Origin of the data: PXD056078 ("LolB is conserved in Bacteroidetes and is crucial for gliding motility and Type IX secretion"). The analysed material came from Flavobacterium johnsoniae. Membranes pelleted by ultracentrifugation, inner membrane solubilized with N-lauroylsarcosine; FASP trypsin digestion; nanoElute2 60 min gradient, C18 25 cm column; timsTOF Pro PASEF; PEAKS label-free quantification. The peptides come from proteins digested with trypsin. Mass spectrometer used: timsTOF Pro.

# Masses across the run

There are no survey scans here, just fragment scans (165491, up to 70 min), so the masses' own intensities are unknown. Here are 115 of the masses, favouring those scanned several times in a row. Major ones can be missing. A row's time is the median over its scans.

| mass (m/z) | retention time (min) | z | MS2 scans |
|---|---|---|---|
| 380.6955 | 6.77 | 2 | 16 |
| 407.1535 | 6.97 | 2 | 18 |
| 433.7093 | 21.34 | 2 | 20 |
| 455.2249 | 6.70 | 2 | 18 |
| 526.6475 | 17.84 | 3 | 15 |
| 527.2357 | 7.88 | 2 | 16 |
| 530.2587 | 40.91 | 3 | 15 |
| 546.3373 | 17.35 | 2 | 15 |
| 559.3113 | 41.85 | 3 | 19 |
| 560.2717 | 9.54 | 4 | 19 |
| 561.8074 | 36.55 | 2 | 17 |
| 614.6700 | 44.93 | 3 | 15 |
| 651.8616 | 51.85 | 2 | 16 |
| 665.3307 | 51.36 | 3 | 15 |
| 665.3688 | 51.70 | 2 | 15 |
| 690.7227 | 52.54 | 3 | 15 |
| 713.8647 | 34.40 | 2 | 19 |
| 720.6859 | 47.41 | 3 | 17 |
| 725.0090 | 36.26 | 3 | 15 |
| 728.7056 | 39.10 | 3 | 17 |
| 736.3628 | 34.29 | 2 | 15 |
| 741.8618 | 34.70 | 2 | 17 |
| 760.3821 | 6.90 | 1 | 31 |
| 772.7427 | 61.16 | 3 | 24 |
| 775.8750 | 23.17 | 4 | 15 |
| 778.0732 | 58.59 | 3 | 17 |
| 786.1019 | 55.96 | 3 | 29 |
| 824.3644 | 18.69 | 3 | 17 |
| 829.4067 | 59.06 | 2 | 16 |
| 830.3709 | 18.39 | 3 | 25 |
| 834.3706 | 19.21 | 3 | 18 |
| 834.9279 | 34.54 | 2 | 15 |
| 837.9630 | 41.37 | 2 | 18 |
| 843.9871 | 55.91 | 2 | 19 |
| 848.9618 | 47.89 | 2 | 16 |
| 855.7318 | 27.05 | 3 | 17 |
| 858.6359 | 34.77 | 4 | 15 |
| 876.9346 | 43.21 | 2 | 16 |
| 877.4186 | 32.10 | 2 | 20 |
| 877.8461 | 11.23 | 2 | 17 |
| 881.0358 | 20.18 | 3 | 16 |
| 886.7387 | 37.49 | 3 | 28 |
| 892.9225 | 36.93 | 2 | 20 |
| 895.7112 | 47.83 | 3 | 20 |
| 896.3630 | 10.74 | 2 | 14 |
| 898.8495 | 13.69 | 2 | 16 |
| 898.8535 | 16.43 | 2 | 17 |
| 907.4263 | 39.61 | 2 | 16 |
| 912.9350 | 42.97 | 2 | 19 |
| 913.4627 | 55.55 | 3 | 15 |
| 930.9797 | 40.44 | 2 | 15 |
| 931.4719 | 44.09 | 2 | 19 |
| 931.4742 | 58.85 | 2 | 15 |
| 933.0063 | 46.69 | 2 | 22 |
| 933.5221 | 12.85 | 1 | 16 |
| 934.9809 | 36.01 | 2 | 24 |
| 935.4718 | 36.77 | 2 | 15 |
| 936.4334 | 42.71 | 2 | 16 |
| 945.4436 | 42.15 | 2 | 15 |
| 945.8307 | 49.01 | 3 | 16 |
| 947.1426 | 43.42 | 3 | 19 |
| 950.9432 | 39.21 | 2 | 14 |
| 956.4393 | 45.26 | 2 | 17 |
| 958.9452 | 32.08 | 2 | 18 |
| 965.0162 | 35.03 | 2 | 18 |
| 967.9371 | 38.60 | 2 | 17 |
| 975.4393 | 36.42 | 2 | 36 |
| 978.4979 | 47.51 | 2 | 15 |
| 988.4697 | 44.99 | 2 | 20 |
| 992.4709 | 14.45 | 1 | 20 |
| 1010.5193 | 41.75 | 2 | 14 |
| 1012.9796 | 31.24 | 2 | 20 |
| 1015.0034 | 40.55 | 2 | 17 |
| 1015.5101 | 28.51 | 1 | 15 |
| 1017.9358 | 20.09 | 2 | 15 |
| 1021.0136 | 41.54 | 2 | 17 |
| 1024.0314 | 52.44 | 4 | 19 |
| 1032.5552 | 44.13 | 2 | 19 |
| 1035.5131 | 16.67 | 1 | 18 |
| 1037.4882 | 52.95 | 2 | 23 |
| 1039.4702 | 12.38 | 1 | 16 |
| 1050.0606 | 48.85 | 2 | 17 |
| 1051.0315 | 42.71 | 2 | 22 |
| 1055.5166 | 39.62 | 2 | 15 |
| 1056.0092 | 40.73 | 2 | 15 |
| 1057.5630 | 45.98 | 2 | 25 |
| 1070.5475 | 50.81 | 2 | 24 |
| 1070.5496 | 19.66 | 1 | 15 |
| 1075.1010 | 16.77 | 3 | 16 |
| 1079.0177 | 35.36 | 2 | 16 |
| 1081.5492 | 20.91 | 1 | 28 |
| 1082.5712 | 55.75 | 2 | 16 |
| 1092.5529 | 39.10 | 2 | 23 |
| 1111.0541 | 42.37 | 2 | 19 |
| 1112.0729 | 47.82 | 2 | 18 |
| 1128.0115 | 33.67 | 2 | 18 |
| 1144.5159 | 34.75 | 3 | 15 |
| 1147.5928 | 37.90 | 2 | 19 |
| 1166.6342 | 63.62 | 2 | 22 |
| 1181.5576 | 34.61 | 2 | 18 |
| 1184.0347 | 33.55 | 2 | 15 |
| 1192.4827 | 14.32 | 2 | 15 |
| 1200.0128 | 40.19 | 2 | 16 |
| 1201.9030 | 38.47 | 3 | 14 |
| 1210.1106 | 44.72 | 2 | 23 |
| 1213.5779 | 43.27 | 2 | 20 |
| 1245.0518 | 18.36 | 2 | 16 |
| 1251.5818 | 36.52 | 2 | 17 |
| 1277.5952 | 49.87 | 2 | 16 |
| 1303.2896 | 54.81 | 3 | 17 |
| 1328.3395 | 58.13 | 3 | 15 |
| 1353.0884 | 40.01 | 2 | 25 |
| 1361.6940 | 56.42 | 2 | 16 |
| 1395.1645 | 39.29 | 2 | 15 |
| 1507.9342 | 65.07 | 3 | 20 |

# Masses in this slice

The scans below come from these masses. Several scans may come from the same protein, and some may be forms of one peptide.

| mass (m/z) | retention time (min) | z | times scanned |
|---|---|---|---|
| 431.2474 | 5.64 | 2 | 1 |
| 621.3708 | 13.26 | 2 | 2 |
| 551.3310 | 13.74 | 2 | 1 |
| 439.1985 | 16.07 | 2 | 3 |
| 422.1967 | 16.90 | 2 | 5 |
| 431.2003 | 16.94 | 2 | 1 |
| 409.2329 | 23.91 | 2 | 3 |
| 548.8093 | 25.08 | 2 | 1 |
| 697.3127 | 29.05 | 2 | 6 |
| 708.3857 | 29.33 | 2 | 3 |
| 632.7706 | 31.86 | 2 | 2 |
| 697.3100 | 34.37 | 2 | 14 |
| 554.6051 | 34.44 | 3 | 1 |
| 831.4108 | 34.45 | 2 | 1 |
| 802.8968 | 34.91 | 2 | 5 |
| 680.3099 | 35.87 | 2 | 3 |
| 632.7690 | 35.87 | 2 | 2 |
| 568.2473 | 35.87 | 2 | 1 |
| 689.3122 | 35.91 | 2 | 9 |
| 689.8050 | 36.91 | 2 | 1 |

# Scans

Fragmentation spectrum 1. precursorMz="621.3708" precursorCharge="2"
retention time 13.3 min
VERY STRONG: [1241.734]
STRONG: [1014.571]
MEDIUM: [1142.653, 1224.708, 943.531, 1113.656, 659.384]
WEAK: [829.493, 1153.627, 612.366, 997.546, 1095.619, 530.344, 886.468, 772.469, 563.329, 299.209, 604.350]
Proposed peptides:
1. VKANGIELNRK (secure, 99%)
From: Large ribosomal subunit protein bL20 (rplT, A5FP04)
Peak labels:
b_3: 299.209
y_4: 530.344
y_10-NH3 2+: 563.329
p-H2O 2+: 612.366
y_5: 659.384
y_6: 772.469
y_7: 829.493
y_8: 943.531
y_9-NH3: 997.546
y_9: 1014.571
b_10: 1095.619
y_10: 1142.653
p: 1241.734

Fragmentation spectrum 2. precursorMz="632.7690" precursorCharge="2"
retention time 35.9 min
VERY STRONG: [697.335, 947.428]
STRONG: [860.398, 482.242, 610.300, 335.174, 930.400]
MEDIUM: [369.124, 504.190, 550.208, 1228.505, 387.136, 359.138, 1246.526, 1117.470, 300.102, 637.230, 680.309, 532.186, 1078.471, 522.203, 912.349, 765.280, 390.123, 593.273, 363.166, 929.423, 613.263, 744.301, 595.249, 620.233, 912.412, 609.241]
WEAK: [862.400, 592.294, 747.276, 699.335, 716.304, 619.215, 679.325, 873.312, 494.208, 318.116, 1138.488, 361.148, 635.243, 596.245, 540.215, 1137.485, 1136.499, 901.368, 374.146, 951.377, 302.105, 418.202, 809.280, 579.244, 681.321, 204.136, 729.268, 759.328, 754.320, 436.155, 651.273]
Proposed peptides:
1. EGMSYSQFMGK (secure, 99%)
From: Large ribosomal subunit protein bL20 (rplT, A5FP04)
Peak labels:
y_2: 204.136
b_3-H2O: 300.102
b_3: 318.116
y_3: 335.174
internal SQF: 363.166
b_4-H2O: 387.136
y_4: 482.242
internal SQFM: 494.208
y_5-NH3: 593.273
y_5: 610.300
b_6-H2O: 637.230
y_6-H2O: 679.325
y_6-NH3: 680.309
y_6: 697.335
b_7-H2O: 765.280
y_7: 860.398
b_8-H2O: 912.349
y_8-H2O: 929.423
y_8-NH3: 930.400
y_8: 947.428
y_9: 1078.471
y_10-H2O: 1117.470

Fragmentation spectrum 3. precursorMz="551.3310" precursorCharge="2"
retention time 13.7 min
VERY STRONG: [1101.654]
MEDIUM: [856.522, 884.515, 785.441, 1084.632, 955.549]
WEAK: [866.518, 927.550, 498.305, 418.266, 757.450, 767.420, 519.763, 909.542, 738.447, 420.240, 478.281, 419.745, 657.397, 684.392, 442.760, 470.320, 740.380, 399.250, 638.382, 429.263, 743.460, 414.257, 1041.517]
Proposed peptides:
1. RKNVWTVAK (secure, 99%)
From: Large ribosomal subunit protein bL20 (rplT, A5FP04)
Peak labels:
b_3: 399.250
y_4: 418.266
b_7 2+: 442.760
a_4: 470.320
b_8 2+: 478.281
b_4: 498.305
b_5: 684.392
a_6: 757.450
b_6-H2O: 767.420
b_6: 785.441
a_7: 856.522
b_7: 884.515
y_8-H2O: 927.550
b_8: 955.549
p: 1101.654

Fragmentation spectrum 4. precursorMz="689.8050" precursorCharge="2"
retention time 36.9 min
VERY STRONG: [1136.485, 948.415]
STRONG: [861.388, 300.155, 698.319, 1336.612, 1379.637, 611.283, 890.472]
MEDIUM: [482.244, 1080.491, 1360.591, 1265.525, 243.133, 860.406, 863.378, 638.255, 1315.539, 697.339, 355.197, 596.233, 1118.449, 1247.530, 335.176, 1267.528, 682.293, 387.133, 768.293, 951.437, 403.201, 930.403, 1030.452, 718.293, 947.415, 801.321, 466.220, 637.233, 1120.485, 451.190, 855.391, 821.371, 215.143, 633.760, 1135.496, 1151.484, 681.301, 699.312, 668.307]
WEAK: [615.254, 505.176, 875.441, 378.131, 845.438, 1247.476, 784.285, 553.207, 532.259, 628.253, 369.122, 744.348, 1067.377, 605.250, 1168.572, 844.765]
Proposed peptides:
1. LEGMSYSQ[Deamidated]FMGK (secure, 99%)
From: Large ribosomal subunit protein bL20 (rplT, A5FP04)
Peak labels:
a_2: 215.143
b_2: 243.133
b_3: 300.155
y_3: 335.176
y_4: 482.244
y_5: 611.283
b_6: 681.301
y_6: 698.319
y_7: 861.388
y_8-H2O: 930.403
y_8: 948.415
y_10-H2O: 1118.449
y_10: 1136.485
y_11-H2O: 1247.530
y_11: 1265.525

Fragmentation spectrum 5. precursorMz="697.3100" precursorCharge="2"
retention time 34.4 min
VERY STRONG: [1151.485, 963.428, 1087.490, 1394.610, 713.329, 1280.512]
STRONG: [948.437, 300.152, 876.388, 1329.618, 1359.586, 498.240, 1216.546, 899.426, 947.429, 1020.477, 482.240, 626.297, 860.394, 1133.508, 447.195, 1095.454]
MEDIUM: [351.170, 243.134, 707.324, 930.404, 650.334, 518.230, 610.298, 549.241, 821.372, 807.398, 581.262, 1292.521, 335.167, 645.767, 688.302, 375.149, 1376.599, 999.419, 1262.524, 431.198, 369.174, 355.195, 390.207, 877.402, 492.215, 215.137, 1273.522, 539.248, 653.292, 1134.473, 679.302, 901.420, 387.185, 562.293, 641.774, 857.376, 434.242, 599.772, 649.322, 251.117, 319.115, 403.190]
Compared with scan 4, the neutral mass is about 15.01 Da heavier. Shared peaks include that scan's b_2 and b_3. Moved by the same mass: that scan's y_5 to 626.297, y_6 to 713.329, y_7 to 876.388, y_8 to 963.428, y_10 to 1151.485.
Proposed peptides:
1. LEGMSYSQFM[Oxidation]GK (secure, 99%)
From: Large ribosomal subunit protein bL20 (rplT, A5FP04)
Peak labels:
a_2: 215.137
b_2: 243.134
b_3: 300.152
y_3: 351.170
b_4: 431.198
y_4-CH4SO: 434.242
y_4: 498.240
b_5: 518.230
y_5: 626.297
p-H2O 2+: 688.302
y_6: 713.329
y_7: 876.388
y_8-CH4SO: 899.426
y_8: 963.428
y_10-CH4SO: 1087.490
y_10-NH3: 1134.473
y_10: 1151.485
y_11-H2O: 1262.524
y_11: 1280.512

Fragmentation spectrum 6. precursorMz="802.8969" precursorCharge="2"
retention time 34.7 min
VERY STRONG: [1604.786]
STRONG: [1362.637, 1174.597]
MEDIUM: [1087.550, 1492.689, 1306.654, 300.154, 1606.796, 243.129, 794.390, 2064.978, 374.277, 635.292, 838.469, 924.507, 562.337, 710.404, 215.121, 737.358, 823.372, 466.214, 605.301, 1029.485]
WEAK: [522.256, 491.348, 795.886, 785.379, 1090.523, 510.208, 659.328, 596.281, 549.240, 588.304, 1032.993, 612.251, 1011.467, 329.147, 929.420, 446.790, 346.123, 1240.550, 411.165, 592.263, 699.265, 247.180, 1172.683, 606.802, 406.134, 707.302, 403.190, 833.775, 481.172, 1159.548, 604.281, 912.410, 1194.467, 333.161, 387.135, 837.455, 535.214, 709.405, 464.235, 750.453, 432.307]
Compared with scan 5, the neutral mass is about 211.17 Da heavier. The peaks in common include scan 5's b_3. Shifted by that mass: scan 5's y_3 to 562.337 (y_5 here), y_4 to 709.405 (y_6 here), y_5 to 837.455 (y_7 here), y_6 to 924.507 (y_8 here), y_7 to 1087.550 (y_9 here).
Proposed peptides:
1. LEGMSYSQFMGKVK (secure, 99%)
From: Large ribosomal subunit protein bL20 (rplT, A5FP04)
Peak labels:
b_3: 300.154
y_3: 374.277
internal FMGK: 464.235
y_5: 562.337
y_6: 709.405
y_13-H2O 2+: 737.358
p-NH3 2+: 794.390
y_7: 837.455
y_8: 924.507
y_9: 1087.550
y_10: 1174.597
y_12: 1362.637
p: 1604.786

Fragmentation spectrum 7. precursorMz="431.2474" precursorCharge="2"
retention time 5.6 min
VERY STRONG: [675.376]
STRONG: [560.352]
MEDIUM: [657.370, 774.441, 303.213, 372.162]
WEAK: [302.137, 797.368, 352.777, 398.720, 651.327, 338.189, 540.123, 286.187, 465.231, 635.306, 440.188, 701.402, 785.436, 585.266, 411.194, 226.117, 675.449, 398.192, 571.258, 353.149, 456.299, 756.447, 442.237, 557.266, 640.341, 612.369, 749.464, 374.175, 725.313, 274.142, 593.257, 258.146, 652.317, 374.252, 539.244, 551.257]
Proposed peptides:
1. SVN[Deamidated]SVAKR (probable, 95%)
From: Large ribosomal subunit protein bL20 (rplT, A5FP04)
Peak labels:
internal SVA: 258.146
a_3: 274.142
y_2-NH3: 286.187
b_3: 302.137
y_2: 303.213
y_6 2+: 338.189
y_3: 374.252
y_4-NH3: 456.299
y_5: 560.352
y_6-H2O: 657.370
y_6: 675.376
y_7-H2O: 756.447
y_7: 774.441

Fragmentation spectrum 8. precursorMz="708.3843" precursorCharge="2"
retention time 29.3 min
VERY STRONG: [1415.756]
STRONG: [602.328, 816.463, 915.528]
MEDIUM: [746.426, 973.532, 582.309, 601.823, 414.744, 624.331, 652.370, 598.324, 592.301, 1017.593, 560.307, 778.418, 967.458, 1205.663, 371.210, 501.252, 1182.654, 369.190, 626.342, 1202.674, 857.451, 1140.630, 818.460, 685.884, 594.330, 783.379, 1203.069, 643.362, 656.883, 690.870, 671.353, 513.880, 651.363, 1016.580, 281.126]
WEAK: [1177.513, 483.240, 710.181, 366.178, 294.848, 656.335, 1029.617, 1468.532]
Proposed peptides:
1. NVWTVAK[Carbamidomethyl]NAVEK (probable, 90%)
From: Large ribosomal subunit protein bL20 (rplT, A5FP04)
Peak labels:
b_4-H2O: 483.240
b_4: 501.252
y_5: 560.307
b_5-H2O: 582.309
y_10 2+: 601.823
b_11-H2O 2+: 626.342
a_6: 643.362
y_11 2+: 651.363
b_6: 671.353
y_7: 816.463
y_8: 915.528
y_9: 1016.580
b_10: 1140.630
y_10: 1202.674

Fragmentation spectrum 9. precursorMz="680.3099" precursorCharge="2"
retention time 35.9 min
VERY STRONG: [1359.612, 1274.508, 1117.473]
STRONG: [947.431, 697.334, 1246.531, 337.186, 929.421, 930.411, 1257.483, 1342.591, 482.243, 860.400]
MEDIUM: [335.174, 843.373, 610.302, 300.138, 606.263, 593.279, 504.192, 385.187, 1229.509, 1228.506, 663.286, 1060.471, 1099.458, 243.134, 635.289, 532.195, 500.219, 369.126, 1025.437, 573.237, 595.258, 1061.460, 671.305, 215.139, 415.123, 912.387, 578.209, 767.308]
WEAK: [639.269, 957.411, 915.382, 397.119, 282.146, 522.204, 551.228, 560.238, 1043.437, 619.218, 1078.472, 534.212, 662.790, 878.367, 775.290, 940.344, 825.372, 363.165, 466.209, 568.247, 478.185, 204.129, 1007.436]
Proposed peptides: not identified

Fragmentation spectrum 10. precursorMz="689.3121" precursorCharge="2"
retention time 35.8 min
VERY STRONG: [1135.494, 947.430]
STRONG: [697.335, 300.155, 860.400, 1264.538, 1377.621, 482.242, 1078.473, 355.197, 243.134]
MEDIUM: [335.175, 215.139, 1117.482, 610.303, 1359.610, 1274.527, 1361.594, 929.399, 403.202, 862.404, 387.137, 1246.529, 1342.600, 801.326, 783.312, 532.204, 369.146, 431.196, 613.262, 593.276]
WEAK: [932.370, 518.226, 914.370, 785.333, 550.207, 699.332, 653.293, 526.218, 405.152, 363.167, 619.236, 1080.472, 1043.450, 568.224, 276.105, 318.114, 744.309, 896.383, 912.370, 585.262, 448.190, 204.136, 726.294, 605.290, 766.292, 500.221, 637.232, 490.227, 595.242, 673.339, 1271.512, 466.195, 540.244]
Compared with scan 4, the neutral mass is about 0.99 Da lighter. Shared peaks include that scan's b_2, b_3, y_3 and y_4. Moved by the same mass: scan 4's y_5 to 610.303, y_6 to 697.335, y_7 to 860.400, y_8 to 947.430, y_10 to 1135.494.
Proposed peptides:
1. LEGMSYSQFMGK (secure, 99%)
From: Large ribosomal subunit protein bL20 (rplT, A5FP04)
Peak labels:
y_2: 204.136
a_2: 215.139
b_2: 243.134
b_3: 300.155
internal EGM: 318.114
y_3: 335.175
internal SQF: 363.167
a_4: 403.202
b_4: 431.196
internal SYSQ: 466.195
y_4: 482.242
b_5-H2O: 500.221
b_5: 518.226
y_5-NH3: 593.276
y_5: 610.303
y_6: 697.335
y_7: 860.400
b_8: 896.383
y_8: 947.430
b_9: 1043.450
y_9: 1078.473
y_10-H2O: 1117.482
y_10: 1135.494
y_11-H2O: 1246.529
y_11: 1264.538
p: 1377.621

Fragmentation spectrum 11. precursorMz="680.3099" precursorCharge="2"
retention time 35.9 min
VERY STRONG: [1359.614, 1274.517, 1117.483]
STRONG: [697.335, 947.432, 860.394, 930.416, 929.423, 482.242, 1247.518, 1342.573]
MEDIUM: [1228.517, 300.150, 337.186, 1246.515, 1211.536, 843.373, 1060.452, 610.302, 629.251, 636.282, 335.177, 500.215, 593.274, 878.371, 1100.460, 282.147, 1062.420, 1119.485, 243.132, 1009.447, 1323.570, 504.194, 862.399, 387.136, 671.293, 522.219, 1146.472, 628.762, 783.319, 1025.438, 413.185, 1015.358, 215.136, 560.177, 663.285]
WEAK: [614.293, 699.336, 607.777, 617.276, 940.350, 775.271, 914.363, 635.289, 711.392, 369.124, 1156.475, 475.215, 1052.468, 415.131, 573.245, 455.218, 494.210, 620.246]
Compared with scan 10, this peptide measures about 18.00 Da lighter. Recurring here: scan 10's b_2, b_3, y_3, y_4, y_5, y_6 and y_7. Moved by the same mass: that scan's b_5 to 500.215, b_8 to 878.371, b_9 to 1025.438, y_8 to 929.423, y_9 to 1060.452.
Proposed peptides:
1. LEGMS[Dehydrated]YSQFMGK (favoured, 80%)
From: Large ribosomal subunit protein bL20 (rplT, A5FP04), if the peptide is right
Peak labels:
a_2: 215.136
b_2: 243.132
b_3-H2O: 282.147
b_3: 300.150
y_3: 335.177
b_4-H2O: 413.185
y_4: 482.242
b_5: 500.215
y_9-NH3 2+: 522.219
y_5-NH3: 593.274
y_5: 610.302
a_6: 635.289
b_6: 663.285
p-H2O 2+: 671.293
y_6: 697.335
y_7-NH3: 843.373
y_7: 860.394
b_8: 878.371
y_8: 929.423
b_9: 1025.438
y_9: 1060.452
y_10-NH3: 1100.460
y_10: 1117.483
b_10: 1156.475
y_11-H2O: 1228.517
y_11: 1246.515
y_11 isotope: 1247.518

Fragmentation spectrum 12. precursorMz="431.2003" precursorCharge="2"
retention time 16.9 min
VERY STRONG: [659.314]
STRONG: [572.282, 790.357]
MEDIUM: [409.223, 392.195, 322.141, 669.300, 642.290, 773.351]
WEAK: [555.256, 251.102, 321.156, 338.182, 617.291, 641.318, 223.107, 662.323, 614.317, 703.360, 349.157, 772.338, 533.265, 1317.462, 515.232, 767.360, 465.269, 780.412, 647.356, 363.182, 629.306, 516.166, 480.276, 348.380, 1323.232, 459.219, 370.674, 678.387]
Proposed peptides:
1. AMSYAYR (secure, 99%)
From: Large ribosomal subunit protein bL20 (rplT, A5FP04)
Peak labels:
internal SY-CO: 223.107
internal SY: 251.102
y_2-NH3: 321.156
internal SYA: 322.141
y_2: 338.182
y_3-NH3: 392.195
y_3: 409.223
y_4-NH3: 555.256
y_4: 572.282
y_5-NH3: 642.290
y_5: 659.314
y_6-H2O: 772.338
y_6: 790.357

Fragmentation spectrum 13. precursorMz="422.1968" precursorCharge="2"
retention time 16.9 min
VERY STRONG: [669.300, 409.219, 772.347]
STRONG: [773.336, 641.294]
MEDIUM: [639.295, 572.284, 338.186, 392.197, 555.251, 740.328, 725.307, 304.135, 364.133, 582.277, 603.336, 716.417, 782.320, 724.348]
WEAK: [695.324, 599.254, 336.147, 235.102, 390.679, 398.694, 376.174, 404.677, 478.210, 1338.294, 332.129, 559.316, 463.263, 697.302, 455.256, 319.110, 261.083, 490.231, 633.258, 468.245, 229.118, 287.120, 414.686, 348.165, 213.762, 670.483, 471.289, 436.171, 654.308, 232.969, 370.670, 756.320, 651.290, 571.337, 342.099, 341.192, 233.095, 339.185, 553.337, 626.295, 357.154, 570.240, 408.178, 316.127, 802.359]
Compared with scan 12, the neutral mass is about 18.01 Da lighter. Recurring here: that scan's y_2, y_3 and y_4. Shifted by that mass: scan 12's y_5 to 641.294, y_6 to 772.347.
Proposed peptides:
1. AMS[Dehydrated]YAYR (probable, 90%)
From: Large ribosomal subunit protein bL20 (rplT, A5FP04)
Peak labels:
y_2: 338.186
internal MS[Dehydrated]Y: 364.133
y_3-NH3: 392.197
y_3: 409.219
y_4-NH3: 555.251
y_4: 572.284
y_5: 641.294
y_6: 772.347

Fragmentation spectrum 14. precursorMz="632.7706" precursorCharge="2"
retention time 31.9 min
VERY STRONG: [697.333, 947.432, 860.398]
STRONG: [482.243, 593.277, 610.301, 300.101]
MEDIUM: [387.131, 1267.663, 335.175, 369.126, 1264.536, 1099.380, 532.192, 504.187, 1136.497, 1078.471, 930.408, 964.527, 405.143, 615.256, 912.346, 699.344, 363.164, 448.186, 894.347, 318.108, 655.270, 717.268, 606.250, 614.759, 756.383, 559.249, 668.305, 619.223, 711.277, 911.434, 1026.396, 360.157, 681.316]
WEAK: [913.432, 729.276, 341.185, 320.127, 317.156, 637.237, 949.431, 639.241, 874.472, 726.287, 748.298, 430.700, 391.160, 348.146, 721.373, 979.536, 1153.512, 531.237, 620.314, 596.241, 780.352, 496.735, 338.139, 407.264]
The same precursor as scan 2, but 4 min earlier. Recurring here: that scan's b_3, y_3, y_4, y_5, y_6, y_7, y_8 and y_9.
Proposed peptides:
1. EGMSYSQFMGK (secure, 99%)
From: Large ribosomal subunit protein bL20 (rplT, A5FP04)
Peak labels:
b_3-H2O: 300.101
b_3: 318.108
y_3: 335.175
internal SQF: 363.164
b_4-H2O: 387.131
b_4: 405.143
y_7 2+: 430.700
y_4: 482.243
y_10-H2O 2+: 559.249
y_5-NH3: 593.277
y_5: 610.301
y_6: 697.333
y_7: 860.398
b_8-H2O: 912.346
y_8-NH3: 930.408
y_8: 947.432
y_9: 1078.471
p: 1264.536

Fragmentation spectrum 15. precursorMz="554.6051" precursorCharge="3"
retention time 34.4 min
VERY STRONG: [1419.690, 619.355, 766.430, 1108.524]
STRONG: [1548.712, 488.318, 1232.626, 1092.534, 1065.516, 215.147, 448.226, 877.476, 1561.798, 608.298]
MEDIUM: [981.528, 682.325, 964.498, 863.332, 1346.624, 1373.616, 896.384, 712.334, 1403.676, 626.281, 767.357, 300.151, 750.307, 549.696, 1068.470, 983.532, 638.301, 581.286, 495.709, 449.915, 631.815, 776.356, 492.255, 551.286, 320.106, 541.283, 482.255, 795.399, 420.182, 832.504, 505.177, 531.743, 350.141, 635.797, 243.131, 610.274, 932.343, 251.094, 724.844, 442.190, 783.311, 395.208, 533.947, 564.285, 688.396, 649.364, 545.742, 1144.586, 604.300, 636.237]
Compared with scan 6, this peptide measures about 57.01 Da heavier. Recurring here: that scan's b_3. Moved by the same mass: that scan's y_5 to 619.355, y_6 to 766.430, y_8 to 981.528, y_9 to 1144.586.
Proposed peptides:
1. LEGMSYSQFMGK[Carbamidomethyl]VK (favoured, 65%)
2. LEGMSYSQFMGKVK[Carbamidomethyl] (outside chance, 5%)
From: Large ribosomal subunit protein bL20 (rplT, A5FP04), if the peptide is right
Peak labels (top candidate):
b_2: 243.131
b_3: 300.151
y_8-H2O 2+: 482.255
y_4: 488.318
y_9-NH3 2+: 564.285
y_5: 619.355
b_7-H2O: 750.307
y_6: 766.430
y_7-NH3: 877.476
b_8: 896.384
y_8-NH3: 964.498
y_8: 981.528
y_9: 1144.586
y_12: 1419.690
y_13: 1548.712

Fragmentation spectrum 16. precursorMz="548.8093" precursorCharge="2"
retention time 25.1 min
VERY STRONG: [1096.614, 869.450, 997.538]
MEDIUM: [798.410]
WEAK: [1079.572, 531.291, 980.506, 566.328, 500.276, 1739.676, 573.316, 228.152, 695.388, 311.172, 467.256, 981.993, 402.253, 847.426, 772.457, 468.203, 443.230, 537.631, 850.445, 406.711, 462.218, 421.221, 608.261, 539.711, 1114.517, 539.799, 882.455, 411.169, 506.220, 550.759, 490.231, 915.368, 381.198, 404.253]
Compared with scan 1, the neutral mass is about 145.12 Da lighter. Shifted by that mass: scan 1's y_8 to 798.410 (y_7 here), y_9 to 869.450 (y_8 here), y_10 to 997.538 (y_9 here).
Proposed peptides:
1. VKAN[Ammonia-loss]GIELNR (favoured, 70%)
From: Large ribosomal subunit protein bL20 (rplT, A5FP04), if the peptide is right
Peak labels:
y_3: 402.253
y_4: 531.291
p-H2O 2+: 539.799
b_6: 566.328
y_7: 798.410
y_8: 869.450
y_9-NH3: 980.506
y_9: 997.538
p: 1096.614

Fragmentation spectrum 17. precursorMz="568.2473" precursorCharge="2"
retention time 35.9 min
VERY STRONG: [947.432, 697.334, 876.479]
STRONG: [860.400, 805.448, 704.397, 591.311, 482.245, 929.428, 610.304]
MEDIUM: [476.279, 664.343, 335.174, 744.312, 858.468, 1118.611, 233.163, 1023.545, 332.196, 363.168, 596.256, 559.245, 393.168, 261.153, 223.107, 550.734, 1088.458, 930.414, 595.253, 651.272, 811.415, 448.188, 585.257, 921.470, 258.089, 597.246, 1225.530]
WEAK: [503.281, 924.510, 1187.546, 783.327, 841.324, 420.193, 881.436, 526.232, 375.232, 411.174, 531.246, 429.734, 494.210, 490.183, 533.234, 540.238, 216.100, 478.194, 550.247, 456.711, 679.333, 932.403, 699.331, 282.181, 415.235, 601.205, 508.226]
Compared with scan 2, this peptide measures about 129.04 Da lighter. Shared peaks include scan 2's y_3, y_4, y_5, y_6, y_7 and y_8.
Proposed peptides:
1. GMSYSQFMGK (secure, 99%)
From: Large ribosomal subunit protein bL20 (rplT, A5FP04)
Peak labels:
internal SQ: 216.100
b_3-H2O: 258.089
y_3: 335.174
internal SQF: 363.168
y_4: 482.245
internal SQFM: 494.210
internal YSQF: 526.232
p-H2O 2+: 559.245
y_5: 610.304
y_6: 697.334
y_7: 860.400
y_8-H2O: 929.428
y_8-NH3: 930.414
y_8: 947.432

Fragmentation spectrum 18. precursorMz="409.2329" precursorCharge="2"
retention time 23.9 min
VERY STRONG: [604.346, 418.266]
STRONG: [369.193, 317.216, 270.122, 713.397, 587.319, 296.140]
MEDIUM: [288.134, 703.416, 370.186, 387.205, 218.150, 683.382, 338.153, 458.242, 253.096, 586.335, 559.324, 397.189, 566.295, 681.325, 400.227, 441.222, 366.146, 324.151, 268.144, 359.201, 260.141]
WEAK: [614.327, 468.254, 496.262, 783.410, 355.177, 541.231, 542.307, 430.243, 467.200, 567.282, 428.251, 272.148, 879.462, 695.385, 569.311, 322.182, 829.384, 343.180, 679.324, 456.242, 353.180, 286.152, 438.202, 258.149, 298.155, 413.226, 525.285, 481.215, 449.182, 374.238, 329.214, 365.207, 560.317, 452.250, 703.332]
Proposed peptides:
1. NVWTVAK (secure, 99%)
From: Large ribosomal subunit protein bL20 (rplT, A5FP04)
Peak labels:
y_2: 218.150
internal WT-CO: 260.141
internal WT-H2O: 270.122
internal WT: 288.134
y_3: 317.216
internal VWT-H2O: 369.193
internal VWT: 387.205
p-H2O 2+: 400.227
y_4: 418.266
internal WTVA: 458.242
y_5-H2O: 586.335
y_5-NH3: 587.319
y_5: 604.346
y_6: 703.416

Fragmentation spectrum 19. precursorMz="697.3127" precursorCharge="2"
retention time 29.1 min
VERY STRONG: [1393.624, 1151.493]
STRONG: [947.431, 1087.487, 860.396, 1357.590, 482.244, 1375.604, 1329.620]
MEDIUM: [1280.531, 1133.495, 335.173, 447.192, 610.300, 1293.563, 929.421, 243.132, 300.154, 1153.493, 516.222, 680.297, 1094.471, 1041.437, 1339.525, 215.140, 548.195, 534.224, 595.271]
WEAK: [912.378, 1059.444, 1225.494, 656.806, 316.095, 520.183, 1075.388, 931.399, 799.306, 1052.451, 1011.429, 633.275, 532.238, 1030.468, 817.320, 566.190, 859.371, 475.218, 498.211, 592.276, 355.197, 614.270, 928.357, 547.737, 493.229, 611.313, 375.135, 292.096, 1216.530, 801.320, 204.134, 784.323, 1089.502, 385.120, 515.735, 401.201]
The same precursor as scan 5, but 5 min earlier. A modification may sit on another residue here, which would move the fragments between the two sites. Recurring here: scan 5's b_2, b_3, y_10 and y_11.
Proposed peptides:
1. LEGM[Oxidation]SYSQFMGK (secure, 99%)
From: Large ribosomal subunit protein bL20 (rplT, A5FP04)
Peak labels:
y_2: 204.134
a_2: 215.140
b_2: 243.132
internal GM[Oxidation]S: 292.096
b_3: 300.154
y_3: 335.173
b_4: 447.192
y_4: 482.244
y_9-CH4SO 2+: 515.735
b_5-H2O: 516.222
b_5: 534.224
y_9 2+: 547.737
y_5: 610.300
y_6-NH3: 680.297
b_7: 784.323
y_7: 860.396
b_8: 912.378
y_8-H2O: 929.421
y_8: 947.431
y_9-CH4SO: 1030.468
b_9-H2O: 1041.437
b_9: 1059.444
y_10-CH4SO: 1087.487
y_9: 1094.471
y_10-H2O: 1133.495
y_10: 1151.493
y_11-CH4SO: 1216.530
y_11: 1280.531
p: 1393.624

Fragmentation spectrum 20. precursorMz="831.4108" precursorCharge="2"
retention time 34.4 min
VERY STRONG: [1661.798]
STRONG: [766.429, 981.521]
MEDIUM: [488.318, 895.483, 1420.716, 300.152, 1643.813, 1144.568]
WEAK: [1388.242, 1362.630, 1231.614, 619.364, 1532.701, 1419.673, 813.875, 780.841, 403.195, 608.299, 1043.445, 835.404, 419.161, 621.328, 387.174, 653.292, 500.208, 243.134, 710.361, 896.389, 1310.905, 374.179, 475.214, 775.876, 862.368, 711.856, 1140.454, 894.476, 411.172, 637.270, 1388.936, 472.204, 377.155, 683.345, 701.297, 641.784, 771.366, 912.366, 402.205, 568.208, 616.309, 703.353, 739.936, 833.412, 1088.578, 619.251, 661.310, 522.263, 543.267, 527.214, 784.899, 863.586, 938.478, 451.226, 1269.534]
Compared with scan 6, the neutral mass is about 57.03 Da heavier. The peaks in common include scan 6's b_3. Moved by the same mass: that scan's y_5 to 619.364, y_6 to 766.429, y_7 to 894.476, y_8 to 981.521, y_9 to 1144.568.
Proposed peptides:
1. LEGMSYSQFMGK[Carbamidomethyl]VK (favoured, 65%)
2. LEGMSYSQFMGKVK[Carbamidomethyl] (outside chance, 5%)
From: Large ribosomal subunit protein bL20 (rplT, A5FP04), if the peptide is right
Peak labels (top candidate):
b_2: 243.134
b_3: 300.152
y_4: 488.318
b_5-H2O: 500.208
y_10 2+: 616.309
y_5: 619.364
y_6: 766.429
y_7: 894.476
b_8: 896.389
y_8: 981.521
b_9: 1043.445
y_9: 1144.568
y_10: 1231.614
y_11: 1362.630
y_12: 1419.673
p: 1661.798

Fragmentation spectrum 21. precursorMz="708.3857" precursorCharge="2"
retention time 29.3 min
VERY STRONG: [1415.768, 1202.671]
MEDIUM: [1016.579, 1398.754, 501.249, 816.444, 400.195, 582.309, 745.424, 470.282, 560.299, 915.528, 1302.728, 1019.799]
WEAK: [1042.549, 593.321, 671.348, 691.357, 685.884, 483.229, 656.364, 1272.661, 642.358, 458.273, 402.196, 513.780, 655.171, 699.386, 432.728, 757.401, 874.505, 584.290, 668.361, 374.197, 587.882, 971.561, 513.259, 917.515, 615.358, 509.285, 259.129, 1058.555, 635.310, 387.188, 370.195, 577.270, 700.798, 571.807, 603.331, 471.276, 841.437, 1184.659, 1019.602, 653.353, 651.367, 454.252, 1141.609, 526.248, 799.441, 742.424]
The same precursor as scan 8 and at about the same time. Shared peaks include that scan's b_4, b_6, y_5, y_7, y_8, y_9, y_10 and y_11 2+.
Proposed peptides:
1. NVWTVAK[Carbamidomethyl]NAVEK (favoured, 75%)
From: Large ribosomal subunit protein bL20 (rplT, A5FP04), if the peptide is right
Peak labels:
y_2-NH3: 259.129
b_3: 400.195
y_8 2+: 458.273
b_4-H2O: 483.229
b_4: 501.249
y_5: 560.299
b_5-H2O: 582.309
y_10-NH3 2+: 593.321
y_11-H2O 2+: 642.358
y_11 2+: 651.367
b_6-H2O: 653.353
b_6: 671.348
p-H2O 2+: 699.386
y_6: 745.424
y_7-NH3: 799.441
y_7: 816.444
y_8: 915.528
y_9: 1016.579
y_10-H2O: 1184.659
y_10: 1202.671
p: 1415.768

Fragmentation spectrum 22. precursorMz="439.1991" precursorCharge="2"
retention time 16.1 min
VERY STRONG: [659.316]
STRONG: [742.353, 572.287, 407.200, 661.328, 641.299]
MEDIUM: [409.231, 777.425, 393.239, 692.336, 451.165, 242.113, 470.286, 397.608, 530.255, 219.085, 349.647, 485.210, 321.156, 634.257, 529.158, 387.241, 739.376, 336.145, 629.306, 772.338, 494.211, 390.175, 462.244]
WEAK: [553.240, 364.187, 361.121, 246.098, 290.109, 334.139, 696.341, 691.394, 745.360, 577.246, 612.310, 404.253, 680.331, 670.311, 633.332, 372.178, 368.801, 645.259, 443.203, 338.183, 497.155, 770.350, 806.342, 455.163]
Against scan 12, this peptide measures about 16.00 Da heavier. Recurring here: that scan's y_2, y_4 and y_5. Shifted by that mass: scan 12's y_6 to 806.342.
Proposed peptides:
1. AM[Oxidation]SYAYR (secure, 99%)
From: Large ribosomal subunit protein bL20 (rplT, A5FP04)
Peak labels:
b_3-CH4SO: 242.113
y_2-NH3: 321.156
y_2: 338.183
p-CH4SO 2+: 407.200
b_4-H2O: 451.165
y_4: 572.287
y_5-H2O: 641.299
y_5: 659.316
y_6-CH4SO: 742.353
y_6: 806.342

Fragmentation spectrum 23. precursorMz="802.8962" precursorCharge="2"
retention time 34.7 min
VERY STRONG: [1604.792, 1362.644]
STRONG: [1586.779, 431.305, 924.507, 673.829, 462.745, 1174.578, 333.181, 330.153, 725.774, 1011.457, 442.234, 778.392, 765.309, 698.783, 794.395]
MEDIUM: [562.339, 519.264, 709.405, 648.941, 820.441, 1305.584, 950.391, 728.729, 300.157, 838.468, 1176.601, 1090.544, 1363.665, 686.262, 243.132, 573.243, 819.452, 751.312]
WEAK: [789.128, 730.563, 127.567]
Same precursor as scan 6 and at about the same time. Shared peaks include scan 6's b_3, y_5, y_6, y_8, y_10 and y_12.
Proposed peptides:
1. LEGMSYSQFMGKVK (secure, 99%)
From: Large ribosomal subunit protein bL20 (rplT, A5FP04)
Peak labels:
b_2: 243.132
b_3: 300.157
y_4: 431.305
y_8 2+: 462.745
y_5: 562.339
y_6: 709.405
p-NH3 2+: 794.395
y_7-NH3: 820.441
y_8: 924.507
y_10: 1174.578
y_12: 1362.644

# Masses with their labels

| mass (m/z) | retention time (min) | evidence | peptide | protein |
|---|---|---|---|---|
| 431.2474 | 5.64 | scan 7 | SVN[Deamidated]SVAKR | rplT |
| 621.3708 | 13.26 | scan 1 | VKANGIELNRK | rplT |
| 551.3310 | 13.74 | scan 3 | RKNVWTVAK | rplT |
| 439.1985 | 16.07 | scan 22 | AM[Oxidation]SYAYR | rplT |
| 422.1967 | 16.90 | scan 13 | AMS[Dehydrated]YAYR | rplT |
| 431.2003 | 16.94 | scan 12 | AMSYAYR | rplT |
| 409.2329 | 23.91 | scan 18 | NVWTVAK | rplT |
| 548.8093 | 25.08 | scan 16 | VKAN[Ammonia-loss]GIELNR (uncertain) | rplT, if the peptide is right |
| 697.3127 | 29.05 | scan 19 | LEGM[Oxidation]SYSQFMGK | rplT |
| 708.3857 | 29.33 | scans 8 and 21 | NVWTVAK[Carbamidomethyl]NAVEK | rplT |
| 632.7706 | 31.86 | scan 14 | EGMSYSQFMGK | rplT |
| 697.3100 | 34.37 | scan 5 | LEGMSYSQFM[Oxidation]GK | rplT |
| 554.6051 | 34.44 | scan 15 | LEGMSYSQFMGK[Carbamidomethyl]VK (uncertain) | rplT, if the peptide is right |
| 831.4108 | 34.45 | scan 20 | LEGMSYSQFMGK[Carbamidomethyl]VK (uncertain) | rplT, if the peptide is right |
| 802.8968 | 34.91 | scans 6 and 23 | LEGMSYSQFMGKVK | rplT |
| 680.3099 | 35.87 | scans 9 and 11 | LEGMS[Dehydrated]YSQFMGK (uncertain) | rplT, if the peptide is right |
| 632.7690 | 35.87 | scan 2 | EGMSYSQFMGK | rplT |
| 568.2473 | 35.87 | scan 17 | GMSYSQFMGK | rplT |
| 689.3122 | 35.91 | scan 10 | LEGMSYSQFMGK | rplT |
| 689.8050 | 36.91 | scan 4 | LEGMSYSQ[Deamidated]FMGK | rplT |

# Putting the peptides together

- Scans 1, 2, 3, 4, 5, 6, 7, 8, 10, 12, 13, 14, 17, 18, 19, 22 and 23: 10 peptides of Large ribosomal subunit protein bL20 (rplT, A5FP04). These scans cover residues 4-11, 28-48 and 71-93 of its 114 residues. Scans 11, 15, 16, 20 and 21 may belong here too.